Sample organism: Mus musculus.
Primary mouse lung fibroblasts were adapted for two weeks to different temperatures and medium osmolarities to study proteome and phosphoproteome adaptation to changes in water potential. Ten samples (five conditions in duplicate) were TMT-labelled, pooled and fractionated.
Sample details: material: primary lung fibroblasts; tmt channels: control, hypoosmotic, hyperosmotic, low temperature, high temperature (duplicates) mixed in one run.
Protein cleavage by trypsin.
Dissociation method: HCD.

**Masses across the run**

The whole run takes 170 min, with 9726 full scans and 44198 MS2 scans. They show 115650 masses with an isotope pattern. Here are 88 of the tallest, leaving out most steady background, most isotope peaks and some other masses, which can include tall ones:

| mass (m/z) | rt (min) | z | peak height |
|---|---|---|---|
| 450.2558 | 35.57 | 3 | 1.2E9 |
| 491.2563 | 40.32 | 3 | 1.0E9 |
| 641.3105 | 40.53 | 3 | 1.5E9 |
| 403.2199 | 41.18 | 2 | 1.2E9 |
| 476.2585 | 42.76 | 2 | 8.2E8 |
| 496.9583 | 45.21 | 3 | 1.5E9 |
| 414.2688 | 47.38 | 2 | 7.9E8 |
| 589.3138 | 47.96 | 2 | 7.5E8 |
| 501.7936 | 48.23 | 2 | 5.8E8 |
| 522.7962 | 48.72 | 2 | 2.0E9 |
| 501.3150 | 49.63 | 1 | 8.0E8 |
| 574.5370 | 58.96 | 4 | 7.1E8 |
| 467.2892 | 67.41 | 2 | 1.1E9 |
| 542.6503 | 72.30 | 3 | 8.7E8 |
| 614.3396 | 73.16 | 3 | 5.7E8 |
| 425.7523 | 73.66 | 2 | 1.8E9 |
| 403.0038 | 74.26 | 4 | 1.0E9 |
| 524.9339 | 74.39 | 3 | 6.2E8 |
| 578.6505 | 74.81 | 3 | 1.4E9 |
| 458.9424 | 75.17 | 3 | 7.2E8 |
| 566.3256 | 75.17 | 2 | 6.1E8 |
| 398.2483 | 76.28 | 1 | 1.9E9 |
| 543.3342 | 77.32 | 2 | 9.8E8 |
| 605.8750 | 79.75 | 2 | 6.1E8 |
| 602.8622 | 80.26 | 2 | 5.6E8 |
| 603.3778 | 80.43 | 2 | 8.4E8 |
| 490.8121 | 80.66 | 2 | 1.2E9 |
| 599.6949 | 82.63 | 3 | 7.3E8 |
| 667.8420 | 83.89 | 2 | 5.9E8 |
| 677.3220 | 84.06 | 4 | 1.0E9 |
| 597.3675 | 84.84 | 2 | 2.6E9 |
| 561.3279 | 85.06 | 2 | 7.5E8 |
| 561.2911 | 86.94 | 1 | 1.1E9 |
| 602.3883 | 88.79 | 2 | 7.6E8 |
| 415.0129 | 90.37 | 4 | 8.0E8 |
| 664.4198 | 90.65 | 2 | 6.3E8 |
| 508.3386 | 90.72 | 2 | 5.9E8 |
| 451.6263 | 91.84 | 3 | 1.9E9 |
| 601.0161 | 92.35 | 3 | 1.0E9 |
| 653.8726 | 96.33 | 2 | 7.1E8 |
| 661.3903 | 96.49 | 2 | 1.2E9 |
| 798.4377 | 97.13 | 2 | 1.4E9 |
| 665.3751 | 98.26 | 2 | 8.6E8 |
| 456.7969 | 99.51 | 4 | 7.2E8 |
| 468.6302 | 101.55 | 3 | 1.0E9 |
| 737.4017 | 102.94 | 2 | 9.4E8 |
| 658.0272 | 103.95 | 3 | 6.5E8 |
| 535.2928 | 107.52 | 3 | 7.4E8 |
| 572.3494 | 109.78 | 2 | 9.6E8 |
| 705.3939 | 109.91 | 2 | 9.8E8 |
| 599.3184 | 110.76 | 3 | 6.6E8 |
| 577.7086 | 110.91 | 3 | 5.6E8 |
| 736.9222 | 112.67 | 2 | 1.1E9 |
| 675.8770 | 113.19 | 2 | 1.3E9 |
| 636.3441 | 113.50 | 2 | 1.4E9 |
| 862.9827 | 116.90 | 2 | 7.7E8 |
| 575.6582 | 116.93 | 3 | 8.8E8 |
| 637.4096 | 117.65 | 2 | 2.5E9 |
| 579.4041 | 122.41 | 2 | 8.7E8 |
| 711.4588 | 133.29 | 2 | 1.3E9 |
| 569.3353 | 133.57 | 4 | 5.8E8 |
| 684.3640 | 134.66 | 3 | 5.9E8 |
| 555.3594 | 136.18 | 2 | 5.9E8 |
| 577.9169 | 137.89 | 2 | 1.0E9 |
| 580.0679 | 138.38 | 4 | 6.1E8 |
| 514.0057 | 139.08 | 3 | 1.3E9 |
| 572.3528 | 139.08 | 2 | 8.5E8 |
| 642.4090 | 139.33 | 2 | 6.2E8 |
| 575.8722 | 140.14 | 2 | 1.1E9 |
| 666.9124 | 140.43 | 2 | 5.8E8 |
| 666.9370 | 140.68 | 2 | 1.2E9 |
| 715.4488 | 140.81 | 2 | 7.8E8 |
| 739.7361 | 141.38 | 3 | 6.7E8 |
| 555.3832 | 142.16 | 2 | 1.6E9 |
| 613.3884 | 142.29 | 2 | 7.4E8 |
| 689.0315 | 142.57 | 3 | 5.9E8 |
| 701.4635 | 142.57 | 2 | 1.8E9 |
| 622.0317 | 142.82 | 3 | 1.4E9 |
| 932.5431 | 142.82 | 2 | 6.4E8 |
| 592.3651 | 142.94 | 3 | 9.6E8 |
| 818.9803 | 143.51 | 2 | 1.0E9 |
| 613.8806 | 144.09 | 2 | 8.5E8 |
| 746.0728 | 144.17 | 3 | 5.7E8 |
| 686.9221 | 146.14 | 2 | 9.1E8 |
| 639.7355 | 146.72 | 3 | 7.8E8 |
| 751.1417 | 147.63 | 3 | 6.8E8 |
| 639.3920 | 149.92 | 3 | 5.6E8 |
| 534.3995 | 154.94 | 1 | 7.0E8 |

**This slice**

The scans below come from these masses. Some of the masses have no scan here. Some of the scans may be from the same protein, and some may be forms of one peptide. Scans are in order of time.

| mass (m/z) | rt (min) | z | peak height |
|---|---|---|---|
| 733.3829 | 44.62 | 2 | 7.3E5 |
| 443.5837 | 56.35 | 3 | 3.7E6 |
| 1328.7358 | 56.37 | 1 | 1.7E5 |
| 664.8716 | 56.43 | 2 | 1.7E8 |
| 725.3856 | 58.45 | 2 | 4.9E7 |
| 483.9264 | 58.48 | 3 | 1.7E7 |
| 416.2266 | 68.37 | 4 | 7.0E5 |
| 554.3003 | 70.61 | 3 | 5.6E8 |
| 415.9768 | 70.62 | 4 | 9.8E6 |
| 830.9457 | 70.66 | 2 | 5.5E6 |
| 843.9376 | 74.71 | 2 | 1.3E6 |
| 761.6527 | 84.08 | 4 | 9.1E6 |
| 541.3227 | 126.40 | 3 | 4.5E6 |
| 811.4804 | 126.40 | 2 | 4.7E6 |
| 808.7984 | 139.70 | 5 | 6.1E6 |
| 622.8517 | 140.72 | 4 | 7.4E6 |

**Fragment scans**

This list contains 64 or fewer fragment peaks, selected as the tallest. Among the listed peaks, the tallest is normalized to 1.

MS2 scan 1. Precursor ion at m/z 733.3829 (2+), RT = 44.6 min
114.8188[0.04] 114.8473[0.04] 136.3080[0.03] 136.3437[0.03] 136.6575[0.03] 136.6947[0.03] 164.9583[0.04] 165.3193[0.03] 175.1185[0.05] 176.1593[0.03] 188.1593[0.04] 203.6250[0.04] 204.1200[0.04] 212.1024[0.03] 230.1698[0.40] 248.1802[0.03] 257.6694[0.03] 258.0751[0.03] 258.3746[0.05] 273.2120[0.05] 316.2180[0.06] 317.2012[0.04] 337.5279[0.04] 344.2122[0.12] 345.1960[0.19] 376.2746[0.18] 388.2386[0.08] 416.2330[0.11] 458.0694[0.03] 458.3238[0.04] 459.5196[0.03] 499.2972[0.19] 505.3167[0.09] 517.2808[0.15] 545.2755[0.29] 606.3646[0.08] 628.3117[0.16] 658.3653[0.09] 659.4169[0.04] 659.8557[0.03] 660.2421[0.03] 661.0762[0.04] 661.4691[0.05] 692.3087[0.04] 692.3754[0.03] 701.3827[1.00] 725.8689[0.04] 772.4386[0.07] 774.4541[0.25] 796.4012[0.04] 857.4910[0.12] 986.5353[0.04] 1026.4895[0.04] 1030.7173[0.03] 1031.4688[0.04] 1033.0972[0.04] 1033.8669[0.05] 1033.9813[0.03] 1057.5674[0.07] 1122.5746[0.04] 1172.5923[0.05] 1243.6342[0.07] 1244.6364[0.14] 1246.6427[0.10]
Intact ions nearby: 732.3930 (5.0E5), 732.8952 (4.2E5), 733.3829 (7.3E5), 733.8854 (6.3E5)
Assigned peaks:
m/z 376.2746: y(1)
m/z 505.3167: y(2)
m/z 606.3646: y(3)
m/z 774.4541: y(5)
m/z 345.1960: b(1)
m/z 416.2330: b(2)
m/z 545.2755: b(3)
m/z 692.3087: b(4)
m/z 857.4910: y(6)-CH4SO
m/z 986.5353: y(7)-CH4SO
m/z 1057.5674: y(8)-CH4SO
m/z 628.3117: b(4)-CH4SO
m/z 796.4012: b(6)-CH4SO
m/z 1026.4895: b(8)-CH4SO
m/z 317.2012: a(1)
m/z 388.2386: a(2)
m/z 517.2808: a(3)
m/z 701.3827: p-CH4SO^2
m/z 230.1698: intact tag
Sequences that fit:
* (tmt)-DAEM(ox)PATEK(tmt) (99%)
Source protein: Filamin-A (Flna, Q8BTM8)

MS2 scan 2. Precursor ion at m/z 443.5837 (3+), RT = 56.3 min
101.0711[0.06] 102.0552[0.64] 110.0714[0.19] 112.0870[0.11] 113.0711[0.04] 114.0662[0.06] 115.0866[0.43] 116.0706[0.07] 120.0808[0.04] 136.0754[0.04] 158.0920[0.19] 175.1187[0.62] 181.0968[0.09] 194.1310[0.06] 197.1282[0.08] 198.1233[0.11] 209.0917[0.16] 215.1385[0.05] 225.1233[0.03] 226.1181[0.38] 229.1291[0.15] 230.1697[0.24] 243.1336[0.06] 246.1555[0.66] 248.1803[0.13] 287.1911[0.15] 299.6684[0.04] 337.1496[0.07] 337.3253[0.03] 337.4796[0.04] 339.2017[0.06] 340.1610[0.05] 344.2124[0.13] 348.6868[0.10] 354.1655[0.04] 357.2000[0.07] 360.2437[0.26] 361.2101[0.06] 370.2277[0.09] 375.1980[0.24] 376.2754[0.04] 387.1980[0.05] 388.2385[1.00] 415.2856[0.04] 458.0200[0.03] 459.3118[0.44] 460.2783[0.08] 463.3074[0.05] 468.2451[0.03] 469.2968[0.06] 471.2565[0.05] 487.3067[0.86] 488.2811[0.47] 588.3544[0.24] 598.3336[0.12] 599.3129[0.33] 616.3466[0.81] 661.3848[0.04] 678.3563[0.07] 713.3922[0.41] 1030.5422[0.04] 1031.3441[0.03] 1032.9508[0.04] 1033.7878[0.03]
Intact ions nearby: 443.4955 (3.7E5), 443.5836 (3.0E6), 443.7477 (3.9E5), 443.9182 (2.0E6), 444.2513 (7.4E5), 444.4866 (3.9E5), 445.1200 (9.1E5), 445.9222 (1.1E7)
Assigned peaks:
m/z 175.1187: y(1)
m/z 246.1555: y(2)
m/z 375.1980: y(3)
m/z 488.2811: y(4)
m/z 357.2000: y(6)^2
m/z 471.2565: y(8)^2
m/z 287.1911: b(1)
m/z 388.2385: b(2)
m/z 487.3067: b(3)
m/z 616.3466: b(4)
m/z 158.0920: y(1)-NH3
m/z 229.1291: y(2)-NH3
m/z 599.3129: y(5)-NH3
m/z 299.6684: y(5)-H2O^2
m/z 348.6868: y(6)-NH3^2
m/z 370.2277: b(2)-H2O
m/z 469.2968: b(3)-H2O
m/z 598.3336: b(4)-H2O
m/z 360.2437: a(2)
m/z 459.3118: a(3)
m/z 588.3544: a(4)
m/z 198.1233: internal PQ-CO
m/z 215.1385: internal LE-CO
m/z 225.1233: internal LE-H2O
m/z 226.1181: internal PQ
m/z 243.1336: internal LE
m/z 339.2017: internal PQL
m/z 468.2451: internal EPQL
m/z 101.0711: imm Q
m/z 102.0552: imm E
m/z 112.0870: imm R-NH3
m/z 230.1697: intact tag
Sequences that fit:
* (tmt)-GTVEPQLEAR (99%)
Source protein: Filamin-A (Flna, Q8BTM8)

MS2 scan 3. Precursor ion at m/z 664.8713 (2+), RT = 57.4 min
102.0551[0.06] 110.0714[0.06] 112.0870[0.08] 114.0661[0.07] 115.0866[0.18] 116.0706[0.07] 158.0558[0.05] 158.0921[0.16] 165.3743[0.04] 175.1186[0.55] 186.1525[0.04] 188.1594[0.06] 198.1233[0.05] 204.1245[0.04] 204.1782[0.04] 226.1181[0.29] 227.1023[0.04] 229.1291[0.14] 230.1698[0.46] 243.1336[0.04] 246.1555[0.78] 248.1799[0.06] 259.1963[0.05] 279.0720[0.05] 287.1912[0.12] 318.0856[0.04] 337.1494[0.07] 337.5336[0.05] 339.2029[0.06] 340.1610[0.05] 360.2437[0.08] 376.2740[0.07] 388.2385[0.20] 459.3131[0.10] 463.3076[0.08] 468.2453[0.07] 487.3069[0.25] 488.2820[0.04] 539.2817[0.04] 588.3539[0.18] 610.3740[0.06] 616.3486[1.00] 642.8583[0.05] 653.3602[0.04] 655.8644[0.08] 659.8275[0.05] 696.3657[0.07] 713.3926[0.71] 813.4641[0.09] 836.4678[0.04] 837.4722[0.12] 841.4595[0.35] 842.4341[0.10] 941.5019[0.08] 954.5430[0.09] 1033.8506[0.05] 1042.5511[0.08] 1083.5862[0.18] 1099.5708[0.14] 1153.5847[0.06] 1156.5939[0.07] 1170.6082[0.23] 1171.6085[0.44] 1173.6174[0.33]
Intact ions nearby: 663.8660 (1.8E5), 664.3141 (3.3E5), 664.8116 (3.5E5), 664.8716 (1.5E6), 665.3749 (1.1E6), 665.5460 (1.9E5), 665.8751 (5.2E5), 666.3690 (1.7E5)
The same neutral mass as scan 2, in a different charge state. The peaks in common include that scan's b(1), b(2), b(3), b(4), y(1), y(2) and y(4).
Assigned peaks:
m/z 175.1186: y(1)
m/z 246.1555: y(2)
m/z 488.2820: y(4)
m/z 842.4341: y(7)
m/z 941.5019: y(8)
m/z 1042.5511: y(9)
m/z 287.1912: b(1)
m/z 388.2385: b(2)
m/z 487.3069: b(3)
m/z 616.3486: b(4)
m/z 841.4595: b(6)
m/z 954.5430: b(7)
m/z 1083.5862: b(8)
m/z 158.0921: y(1)-NH3
m/z 229.1291: y(2)-NH3
m/z 696.3657: y(6)-NH3
m/z 259.1963: a(1)
m/z 360.2437: a(2)
m/z 459.3131: a(3)
m/z 588.3539: a(4)
m/z 813.4641: a(6)
m/z 655.8644: p-H2O^2
m/z 198.1233: internal PQ-CO
m/z 226.1181: internal PQ
m/z 227.1023: internal EP
m/z 243.1336: internal LE
m/z 339.2029: internal PQL
m/z 468.2453: internal EPQL
m/z 539.2817: internal PQLEA
m/z 102.0551: imm E
m/z 112.0870: imm R-NH3
m/z 230.1698: intact tag
Sequences that fit:
* (tmt)-GTVEPQLEAR (99%)
Source protein: Filamin-A (Flna, Q8BTM8)

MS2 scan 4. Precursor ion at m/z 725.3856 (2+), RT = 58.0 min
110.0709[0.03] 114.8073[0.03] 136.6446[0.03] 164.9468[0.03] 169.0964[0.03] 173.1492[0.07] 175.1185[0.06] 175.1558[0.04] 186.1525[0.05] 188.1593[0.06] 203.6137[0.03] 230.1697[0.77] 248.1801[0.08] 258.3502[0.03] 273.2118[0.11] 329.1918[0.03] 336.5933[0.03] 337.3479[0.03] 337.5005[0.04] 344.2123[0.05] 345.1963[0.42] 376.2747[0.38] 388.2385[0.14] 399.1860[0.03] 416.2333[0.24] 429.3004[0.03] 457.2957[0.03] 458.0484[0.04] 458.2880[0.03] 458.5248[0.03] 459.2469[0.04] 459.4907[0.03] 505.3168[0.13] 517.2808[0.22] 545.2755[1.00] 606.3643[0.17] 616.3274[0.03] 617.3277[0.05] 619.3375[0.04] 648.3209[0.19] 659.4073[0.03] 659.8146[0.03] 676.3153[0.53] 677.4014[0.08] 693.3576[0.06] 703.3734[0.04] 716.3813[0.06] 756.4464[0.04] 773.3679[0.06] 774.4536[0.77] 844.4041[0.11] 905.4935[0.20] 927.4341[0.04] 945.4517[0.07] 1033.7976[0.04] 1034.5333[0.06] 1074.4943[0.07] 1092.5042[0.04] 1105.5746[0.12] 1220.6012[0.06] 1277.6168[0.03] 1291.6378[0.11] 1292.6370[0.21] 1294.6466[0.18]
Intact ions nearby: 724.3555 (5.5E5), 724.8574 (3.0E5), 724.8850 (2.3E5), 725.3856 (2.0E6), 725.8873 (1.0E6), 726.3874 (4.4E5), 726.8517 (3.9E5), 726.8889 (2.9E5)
Compared with scan 1, this peptide measures about 15.99 Da lighter. Recurring here: that scan's b(1), b(2), b(3), y(1), y(2), y(3) and y(5). Moved by the same mass: scan 1's b(4) to 676.3153.
Assigned peaks:
m/z 376.2747: y(1)
m/z 505.3168: y(2)
m/z 606.3643: y(3)
m/z 677.4014: y(4)
m/z 774.4536: y(5)
m/z 905.4935: y(6)
m/z 1034.5333: y(7)
m/z 1105.5746: y(8)
m/z 345.1963: b(1)
m/z 416.2333: b(2)
m/z 545.2755: b(3)
m/z 676.3153: b(4)
m/z 773.3679: b(5)
m/z 844.4041: b(6)
m/z 945.4517: b(7)
m/z 1074.4943: b(8)
m/z 756.4464: y(5)-H2O
m/z 927.4341: b(7)-H2O
m/z 388.2385: a(2)
m/z 517.2808: a(3)
m/z 648.3209: a(4)
m/z 716.3813: p-H2O^2
m/z 169.0964: internal PA
m/z 399.1860: internal PATE
m/z 230.1697: intact tag
Sequences that fit:
* (tmt)-DAEMPATEK(tmt) (99%)
Source protein: Filamin-A (Flna, Q8BTM8)

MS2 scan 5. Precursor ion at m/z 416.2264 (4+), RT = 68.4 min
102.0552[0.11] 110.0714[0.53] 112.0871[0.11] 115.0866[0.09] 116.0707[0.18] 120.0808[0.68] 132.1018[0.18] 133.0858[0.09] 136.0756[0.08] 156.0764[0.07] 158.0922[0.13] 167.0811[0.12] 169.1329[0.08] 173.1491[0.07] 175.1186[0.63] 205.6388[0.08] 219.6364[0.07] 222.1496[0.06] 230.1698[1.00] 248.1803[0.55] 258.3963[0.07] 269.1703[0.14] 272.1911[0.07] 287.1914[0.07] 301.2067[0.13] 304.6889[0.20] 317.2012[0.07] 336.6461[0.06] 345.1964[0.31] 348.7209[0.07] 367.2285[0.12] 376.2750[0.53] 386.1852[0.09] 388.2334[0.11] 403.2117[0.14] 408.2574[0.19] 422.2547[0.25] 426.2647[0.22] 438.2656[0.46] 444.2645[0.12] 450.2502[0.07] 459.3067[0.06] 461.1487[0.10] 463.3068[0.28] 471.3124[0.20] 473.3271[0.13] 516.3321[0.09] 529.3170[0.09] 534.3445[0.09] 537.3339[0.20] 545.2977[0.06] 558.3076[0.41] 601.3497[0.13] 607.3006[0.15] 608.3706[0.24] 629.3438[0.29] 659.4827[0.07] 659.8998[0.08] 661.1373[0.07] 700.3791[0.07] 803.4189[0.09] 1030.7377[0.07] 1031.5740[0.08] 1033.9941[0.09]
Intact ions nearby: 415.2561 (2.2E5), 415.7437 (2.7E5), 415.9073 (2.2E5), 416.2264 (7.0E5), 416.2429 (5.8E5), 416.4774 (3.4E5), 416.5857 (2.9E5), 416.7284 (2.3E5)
Assigned peaks:
m/z 376.2750: y(1)
m/z 463.3068: y(2)
m/z 534.3445: y(3)
m/z 301.2067: b(1)
m/z 438.2656: b(2)
m/z 219.6364: b(2)^2
m/z 537.3339: b(3)
m/z 269.1703: b(3)^2
m/z 608.3706: b(4)
m/z 304.6889: b(4)^2
m/z 516.3321: y(3)-H2O
m/z 110.0714: imm H
m/z 120.0808: imm F
m/z 230.1698: intact tag
Sequences that fit:
* (tmt)-AHVAPC(cam)FDASK(tmt) isolated at M+1 (99%)
Source protein: Filamin-A (Flna, Q8BTM8)

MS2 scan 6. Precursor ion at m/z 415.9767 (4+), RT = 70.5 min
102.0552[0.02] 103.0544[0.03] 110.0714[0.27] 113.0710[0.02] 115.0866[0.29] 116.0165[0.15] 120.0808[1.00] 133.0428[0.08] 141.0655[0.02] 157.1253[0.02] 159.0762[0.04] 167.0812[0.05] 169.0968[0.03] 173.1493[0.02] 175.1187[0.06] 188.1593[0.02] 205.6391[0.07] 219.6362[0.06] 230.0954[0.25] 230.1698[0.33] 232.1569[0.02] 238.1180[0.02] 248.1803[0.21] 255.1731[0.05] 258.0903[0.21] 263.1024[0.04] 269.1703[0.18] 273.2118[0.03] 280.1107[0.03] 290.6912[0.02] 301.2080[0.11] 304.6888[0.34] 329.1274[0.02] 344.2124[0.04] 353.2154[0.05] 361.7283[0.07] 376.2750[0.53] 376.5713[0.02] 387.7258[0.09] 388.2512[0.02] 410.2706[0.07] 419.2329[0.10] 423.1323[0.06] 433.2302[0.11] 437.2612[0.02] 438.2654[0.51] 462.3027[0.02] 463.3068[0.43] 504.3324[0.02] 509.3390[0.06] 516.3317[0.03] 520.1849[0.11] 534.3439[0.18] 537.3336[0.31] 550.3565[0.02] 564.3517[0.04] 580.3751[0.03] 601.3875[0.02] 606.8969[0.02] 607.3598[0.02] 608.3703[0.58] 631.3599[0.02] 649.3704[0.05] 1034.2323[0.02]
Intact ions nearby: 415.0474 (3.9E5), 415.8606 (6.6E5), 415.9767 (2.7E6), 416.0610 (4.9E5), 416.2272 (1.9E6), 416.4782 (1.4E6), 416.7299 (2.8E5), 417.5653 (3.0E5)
Assigned peaks:
m/z 376.2750: y(1)
m/z 463.3068: y(2)
m/z 232.1569: y(2)^2
m/z 534.3439: y(3)
m/z 649.3704: y(4)
m/z 301.2080: b(1)
m/z 438.2654: b(2)
m/z 219.6362: b(2)^2
m/z 537.3336: b(3)
m/z 269.1703: b(3)^2
m/z 608.3703: b(4)
m/z 304.6888: b(4)^2
m/z 353.2154: b(5)^2
m/z 433.2302: b(6)^2
m/z 516.3317: y(3)-H2O
m/z 631.3599: y(4)-H2O
m/z 344.2124: b(5)-H2O^2
m/z 273.2118: a(1)
m/z 410.2706: a(2)
m/z 509.3390: a(3)
m/z 580.3751: a(4)
m/z 141.0655: internal AS-H2O
m/z 159.0762: internal AS
m/z 169.0968: internal AP
m/z 230.0954: internal PC(cam)-CO
m/z 258.0903: internal PC(cam)
m/z 263.1024: internal FD
m/z 329.1274: internal APC(cam)
m/z 423.1323: internal C(cam)FD
m/z 520.1849: internal PC(cam)FD
m/z 110.0714: imm H
m/z 120.0808: imm F
m/z 133.0428: imm C(cam)
m/z 230.1698: intact tag
Sequences that fit:
* (tmt)-AHVAPC(cam)FDASK(tmt) (99%)
Source protein: Filamin-A (Flna, Q8BTM8)

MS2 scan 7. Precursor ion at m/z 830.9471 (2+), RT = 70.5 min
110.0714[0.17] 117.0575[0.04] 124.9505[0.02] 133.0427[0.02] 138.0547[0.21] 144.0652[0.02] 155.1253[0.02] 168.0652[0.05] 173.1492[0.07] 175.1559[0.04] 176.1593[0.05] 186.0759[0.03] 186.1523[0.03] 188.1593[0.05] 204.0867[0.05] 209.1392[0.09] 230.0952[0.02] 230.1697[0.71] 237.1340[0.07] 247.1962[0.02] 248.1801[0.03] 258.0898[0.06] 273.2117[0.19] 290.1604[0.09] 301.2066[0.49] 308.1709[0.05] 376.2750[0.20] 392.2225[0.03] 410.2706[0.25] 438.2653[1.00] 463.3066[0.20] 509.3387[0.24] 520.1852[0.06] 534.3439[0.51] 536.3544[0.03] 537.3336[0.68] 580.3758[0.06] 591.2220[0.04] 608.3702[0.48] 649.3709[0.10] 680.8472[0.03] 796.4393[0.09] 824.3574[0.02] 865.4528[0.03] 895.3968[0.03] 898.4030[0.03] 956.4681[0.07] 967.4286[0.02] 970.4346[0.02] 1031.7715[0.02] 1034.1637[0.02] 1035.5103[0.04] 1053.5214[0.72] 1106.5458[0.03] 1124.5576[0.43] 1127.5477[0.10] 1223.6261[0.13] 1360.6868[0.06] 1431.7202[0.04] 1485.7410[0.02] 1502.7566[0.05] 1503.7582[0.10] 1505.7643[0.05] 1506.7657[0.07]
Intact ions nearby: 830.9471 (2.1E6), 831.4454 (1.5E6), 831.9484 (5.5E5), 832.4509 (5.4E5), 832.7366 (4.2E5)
The same neutral mass as scan 6, in a different charge state and at about the same time. The peaks in common include that scan's b(1), b(2), b(3), b(4), y(1), y(2), y(3) and y(4).
Assigned peaks:
m/z 376.2750: y(1)
m/z 463.3066: y(2)
m/z 534.3439: y(3)
m/z 649.3709: y(4)
m/z 796.4393: y(5)
m/z 956.4681: y(6)
m/z 1053.5214: y(7)
m/z 1124.5576: y(8)
m/z 1223.6261: y(9)
m/z 1360.6868: y(10)
m/z 680.8472: y(10)^2
m/z 301.2066: b(1)
m/z 438.2653: b(2)
m/z 537.3336: b(3)
m/z 608.3702: b(4)
m/z 865.4528: b(6)
m/z 1127.5477: b(8)
m/z 1035.5103: y(7)-H2O
m/z 1106.5458: y(8)-H2O
m/z 273.2117: a(1)
m/z 410.2706: a(2)
m/z 509.3387: a(3)
m/z 580.3758: a(4)
m/z 209.1392: internal HV-CO
m/z 230.0952: internal PC(cam)-CO
m/z 237.1340: internal HV
m/z 258.0898: internal PC(cam)
m/z 308.1709: internal HVA
m/z 520.1852: internal PC(cam)FD
m/z 591.2220: internal PC(cam)FDA
m/z 110.0714: imm H
m/z 133.0427: imm C(cam)
m/z 230.1697: intact tag
Sequences that fit:
* (tmt)-AHVAPC(cam)FDASK(tmt) (99%)
Source protein: Filamin-A (Flna, Q8BTM8)

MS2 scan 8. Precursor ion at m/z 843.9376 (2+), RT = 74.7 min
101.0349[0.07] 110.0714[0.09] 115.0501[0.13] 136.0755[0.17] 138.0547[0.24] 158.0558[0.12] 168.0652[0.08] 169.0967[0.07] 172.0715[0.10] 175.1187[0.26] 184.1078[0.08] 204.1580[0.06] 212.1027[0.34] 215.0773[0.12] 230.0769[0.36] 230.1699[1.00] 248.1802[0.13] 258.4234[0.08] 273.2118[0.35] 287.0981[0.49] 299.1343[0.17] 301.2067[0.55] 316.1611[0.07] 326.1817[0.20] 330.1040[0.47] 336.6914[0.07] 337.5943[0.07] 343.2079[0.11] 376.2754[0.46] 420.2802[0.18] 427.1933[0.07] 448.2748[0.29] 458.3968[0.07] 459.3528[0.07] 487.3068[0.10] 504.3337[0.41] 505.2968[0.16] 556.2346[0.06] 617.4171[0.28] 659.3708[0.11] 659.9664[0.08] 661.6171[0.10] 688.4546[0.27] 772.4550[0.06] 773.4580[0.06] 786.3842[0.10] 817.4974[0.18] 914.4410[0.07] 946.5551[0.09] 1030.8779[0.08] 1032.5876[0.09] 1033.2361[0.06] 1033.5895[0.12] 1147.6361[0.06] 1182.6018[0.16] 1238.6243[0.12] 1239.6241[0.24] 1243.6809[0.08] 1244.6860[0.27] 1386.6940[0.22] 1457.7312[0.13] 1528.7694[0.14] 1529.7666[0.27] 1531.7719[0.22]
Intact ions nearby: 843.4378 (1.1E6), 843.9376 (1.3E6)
Assigned peaks:
m/z 175.1187: y(1)
m/z 343.2079: y(3)
m/z 786.3842: y(9)
m/z 301.2067: b(1)
m/z 448.2748: b(2)
m/z 505.2968: b(3)
m/z 659.3708: b(5)
m/z 772.4550: b(6)
m/z 326.1817: y(3)-NH3
m/z 273.2118: a(1)
m/z 420.2802: a(2)
m/z 212.1027: internal GPG
m/z 230.1699: intact tag
Sequences that fit:
* (tmt)-AFGPGLQ(deam)GGNAGSPAR (85%)
* (tmt)-AFGPGLQGGNAGSPAR isolated at M+1 (10%)
Source protein: Filamin-A (Flna, Q8BTM8)

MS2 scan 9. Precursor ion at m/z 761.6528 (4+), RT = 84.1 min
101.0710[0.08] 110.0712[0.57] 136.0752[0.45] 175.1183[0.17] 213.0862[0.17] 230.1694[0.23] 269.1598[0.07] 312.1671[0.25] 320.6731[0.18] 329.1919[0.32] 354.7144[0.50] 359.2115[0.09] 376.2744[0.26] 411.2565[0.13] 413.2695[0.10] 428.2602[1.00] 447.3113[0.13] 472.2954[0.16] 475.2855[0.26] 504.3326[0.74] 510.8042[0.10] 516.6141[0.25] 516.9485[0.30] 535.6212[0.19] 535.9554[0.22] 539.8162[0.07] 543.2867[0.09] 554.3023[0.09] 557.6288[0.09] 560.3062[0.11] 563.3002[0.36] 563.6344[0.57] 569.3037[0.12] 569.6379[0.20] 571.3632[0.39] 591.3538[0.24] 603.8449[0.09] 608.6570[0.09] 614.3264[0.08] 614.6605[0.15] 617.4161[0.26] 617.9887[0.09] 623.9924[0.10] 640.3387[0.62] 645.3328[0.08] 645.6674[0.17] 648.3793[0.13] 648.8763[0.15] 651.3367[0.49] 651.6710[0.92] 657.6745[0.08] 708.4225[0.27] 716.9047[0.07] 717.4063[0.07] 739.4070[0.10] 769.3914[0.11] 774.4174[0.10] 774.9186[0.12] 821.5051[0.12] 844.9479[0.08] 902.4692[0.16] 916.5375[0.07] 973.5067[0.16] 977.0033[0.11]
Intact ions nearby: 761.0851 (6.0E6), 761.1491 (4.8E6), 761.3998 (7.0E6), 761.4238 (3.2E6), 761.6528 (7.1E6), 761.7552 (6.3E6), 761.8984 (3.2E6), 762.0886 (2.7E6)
Assigned peaks:
m/z 175.1183: y(1)
m/z 329.1919: y(3)
m/z 428.2602: y(4)
m/z 543.2867: y(5)
m/z 640.3387: y(6)
m/z 320.6731: y(6)^2
m/z 739.4070: y(7)
m/z 902.4692: y(8)
m/z 973.5067: y(9)
m/z 413.2695: b(3)^2
m/z 591.3538: b(6)^2
m/z 648.3793: b(7)^2
m/z 716.9047: b(8)^2
m/z 774.4174: b(9)^2
m/z 516.6141: b(9)^3
m/z 535.6212: b(10)^3
m/z 569.3037: b(11)^3
m/z 312.1671: y(3)-NH3
m/z 101.0710: imm Q
m/z 110.0712: imm H
m/z 136.0752: imm Y
m/z 230.1694: intact tag
m/z 516.9485: b(9)^3 M+1
m/z 535.9554: b(10)^3 M+1
m/z 569.6379: b(11)^3 M+1
m/z 648.8763: b(7)^2 M+1
m/z 717.4063: b(8)^2 M+1
m/z 774.9186: b(9)^2 M+1
Sequences that fit:
* (tmt)-K(tmt)THIQDNHDGTYTVAYVPDVPGR isolated at M+2 (99%)
Source protein: Filamin-A (Flna, Q8BTM8)

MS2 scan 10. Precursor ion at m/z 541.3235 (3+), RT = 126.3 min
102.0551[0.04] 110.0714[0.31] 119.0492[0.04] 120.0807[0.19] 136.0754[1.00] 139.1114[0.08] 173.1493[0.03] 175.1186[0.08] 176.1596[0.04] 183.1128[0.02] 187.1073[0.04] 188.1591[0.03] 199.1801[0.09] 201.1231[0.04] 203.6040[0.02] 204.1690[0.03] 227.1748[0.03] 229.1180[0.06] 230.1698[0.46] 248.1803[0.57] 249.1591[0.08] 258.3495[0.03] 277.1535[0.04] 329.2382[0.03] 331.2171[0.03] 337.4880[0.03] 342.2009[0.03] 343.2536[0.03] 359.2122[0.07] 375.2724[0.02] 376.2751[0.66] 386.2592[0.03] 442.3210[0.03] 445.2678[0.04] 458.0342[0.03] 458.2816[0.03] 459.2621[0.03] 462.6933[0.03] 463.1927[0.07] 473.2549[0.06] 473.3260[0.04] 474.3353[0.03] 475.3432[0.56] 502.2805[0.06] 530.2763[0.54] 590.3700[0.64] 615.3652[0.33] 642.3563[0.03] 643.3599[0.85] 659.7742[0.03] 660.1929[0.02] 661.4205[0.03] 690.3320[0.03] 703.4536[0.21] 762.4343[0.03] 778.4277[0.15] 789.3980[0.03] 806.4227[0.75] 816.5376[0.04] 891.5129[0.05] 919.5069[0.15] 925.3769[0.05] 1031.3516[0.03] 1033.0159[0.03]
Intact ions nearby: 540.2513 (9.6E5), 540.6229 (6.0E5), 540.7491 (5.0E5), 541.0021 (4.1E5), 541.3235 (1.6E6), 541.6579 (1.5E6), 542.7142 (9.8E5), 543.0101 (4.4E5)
Assigned peaks:
m/z 376.2751: y(1)
m/z 475.3432: y(2)
m/z 590.3700: y(3)
m/z 703.4536: y(4)
m/z 816.5376: y(5)
m/z 359.2122: b(1)
m/z 473.2549: b(2)
m/z 530.2763: b(3)
m/z 643.3599: b(4)
m/z 806.4227: b(5)
m/z 919.5069: b(6)
m/z 789.3980: b(5)-NH3
m/z 331.2171: a(1)
m/z 502.2805: a(3)
m/z 615.3652: a(4)
m/z 778.4277: a(5)
m/z 891.5129: a(6)
m/z 199.1801: internal LI-CO
m/z 201.1231: internal ID-CO
m/z 227.1748: internal LI
m/z 229.1180: internal ID
m/z 249.1591: internal IY-CO
m/z 277.1535: internal IY
m/z 342.2009: internal LID
m/z 102.0551: imm E
m/z 136.0754: imm Y
m/z 230.1698: intact tag
Sequences that fit:
* (tmt)-ENGIYLIDVK(tmt) (99%)
Source protein: Filamin-A (Flna, Q8BTM8)

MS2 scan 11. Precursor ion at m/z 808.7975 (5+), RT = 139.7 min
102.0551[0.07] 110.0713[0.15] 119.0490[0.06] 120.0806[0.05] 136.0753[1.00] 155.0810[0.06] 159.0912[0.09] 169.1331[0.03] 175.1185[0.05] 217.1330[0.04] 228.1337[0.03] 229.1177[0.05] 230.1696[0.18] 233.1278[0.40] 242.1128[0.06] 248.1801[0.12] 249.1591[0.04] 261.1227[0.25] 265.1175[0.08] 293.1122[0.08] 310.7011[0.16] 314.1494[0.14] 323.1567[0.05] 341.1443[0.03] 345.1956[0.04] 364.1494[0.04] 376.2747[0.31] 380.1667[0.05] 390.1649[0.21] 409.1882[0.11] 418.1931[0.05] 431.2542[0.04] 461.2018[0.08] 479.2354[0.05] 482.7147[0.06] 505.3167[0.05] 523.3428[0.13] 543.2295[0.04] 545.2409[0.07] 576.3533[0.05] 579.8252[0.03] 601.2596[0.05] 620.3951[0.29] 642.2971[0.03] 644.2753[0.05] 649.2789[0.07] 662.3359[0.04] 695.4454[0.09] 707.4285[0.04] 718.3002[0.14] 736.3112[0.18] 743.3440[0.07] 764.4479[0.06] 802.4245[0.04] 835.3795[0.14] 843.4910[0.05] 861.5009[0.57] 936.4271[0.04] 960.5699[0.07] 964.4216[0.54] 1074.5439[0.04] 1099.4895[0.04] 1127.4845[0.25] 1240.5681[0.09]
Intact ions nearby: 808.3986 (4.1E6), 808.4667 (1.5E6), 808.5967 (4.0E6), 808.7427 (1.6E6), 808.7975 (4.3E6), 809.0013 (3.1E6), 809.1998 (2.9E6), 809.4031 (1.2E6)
Assigned peaks:
m/z 376.2747: y(1)
m/z 523.3428: y(2)
m/z 620.3951: y(3)
m/z 310.7011: y(3)^2
m/z 707.4285: y(4)
m/z 764.4479: y(5)
m/z 861.5009: y(6)
m/z 431.2542: y(6)^2
m/z 960.5699: y(7)
m/z 802.4245: y(13)^2
m/z 345.1956: b(1)
m/z 649.2789: b(4)
m/z 736.3112: b(5)
m/z 835.3795: b(6)
m/z 964.4216: b(7)
m/z 1127.4845: b(8)
m/z 1240.5681: b(9)
m/z 843.4910: y(6)-H2O
m/z 718.3002: b(5)-H2O
m/z 936.4271: a(7)
m/z 1099.4895: a(8)
m/z 155.0810: internal PG
m/z 228.1337: internal LN
m/z 229.1177: internal VE
m/z 233.1278: internal PY-CO
m/z 242.1128: internal PGS
m/z 261.1227: internal PY
m/z 265.1175: internal TY
m/z 293.1122: internal EY
m/z 364.1494: internal YEA
m/z 380.1667: internal GGHQ
m/z 390.1649: internal PYE
m/z 461.2018: internal PYEA
m/z 102.0551: imm E
m/z 110.0713: imm H
m/z 120.0806: imm F
m/z 136.0753: imm Y
m/z 230.1696: intact tag
Sequences that fit:
* (tmt)-DGSC(cam)SVEYIPYEAGTYSLNVTYGGHQVPGSPFK(tmt) isolated at M+2 (80%)
* (tmt)-DGSC(cam)SVEYIPYEAGTYSLN(deam)VTYGGHQVPGSPFK(tmt) isolated at M+1 (5%)
Source protein: Filamin-A (Flna, Q8BTM8)

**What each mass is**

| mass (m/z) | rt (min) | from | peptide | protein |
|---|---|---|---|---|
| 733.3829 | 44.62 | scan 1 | (tmt)-DAEM(ox)PATEK(tmt) | Flna |
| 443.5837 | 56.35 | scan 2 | (tmt)-GTVEPQLEAR | Flna |
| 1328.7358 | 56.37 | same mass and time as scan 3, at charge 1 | (tmt)-GTVEPQLEAR | Flna |
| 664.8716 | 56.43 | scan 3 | (tmt)-GTVEPQLEAR | Flna |
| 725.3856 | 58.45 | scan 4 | (tmt)-DAEMPATEK(tmt) | Flna |
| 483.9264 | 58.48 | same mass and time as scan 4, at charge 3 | (tmt)-DAEMPATEK(tmt) | Flna |
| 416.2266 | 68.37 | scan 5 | (tmt)-AHVAPC(cam)FDASK(tmt) isolated at M+1 | Flna |
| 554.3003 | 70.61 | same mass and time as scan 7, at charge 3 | (tmt)-AHVAPC(cam)FDASK(tmt) | Flna |
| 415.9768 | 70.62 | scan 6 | (tmt)-AHVAPC(cam)FDASK(tmt) | Flna |
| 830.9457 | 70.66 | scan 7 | (tmt)-AHVAPC(cam)FDASK(tmt) | Flna |
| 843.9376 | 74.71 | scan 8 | (tmt)-AFGPGLQ(deam)GGNAGSPAR | Flna |
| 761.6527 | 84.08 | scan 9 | (tmt)-K(tmt)THIQDNHDGTYTVAYVPDVPGR isolated at M+2 | Flna |
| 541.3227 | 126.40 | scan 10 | (tmt)-ENGIYLIDVK(tmt) | Flna |
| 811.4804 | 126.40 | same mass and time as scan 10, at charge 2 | (tmt)-ENGIYLIDVK(tmt) | Flna |
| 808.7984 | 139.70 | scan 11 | (tmt)-DGSC(cam)SVEYIPYEAGTYSLNVTYGGHQVPGSPFK(tmt) isolated at M+2 (uncertain) | Flna |
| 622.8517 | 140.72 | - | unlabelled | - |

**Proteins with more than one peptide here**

- Scans 1, 2, 3, 4, 5, 6, 7, 8, 9, 10 and 11: 7 peptides of Filamin-A (Flna, Q8BTM8). These scans cover residues 25-33, 428-437, 1072-1087, 1152-1162, 1407-1439, 1593-1615 and 2396-2405 of its 2647 residues.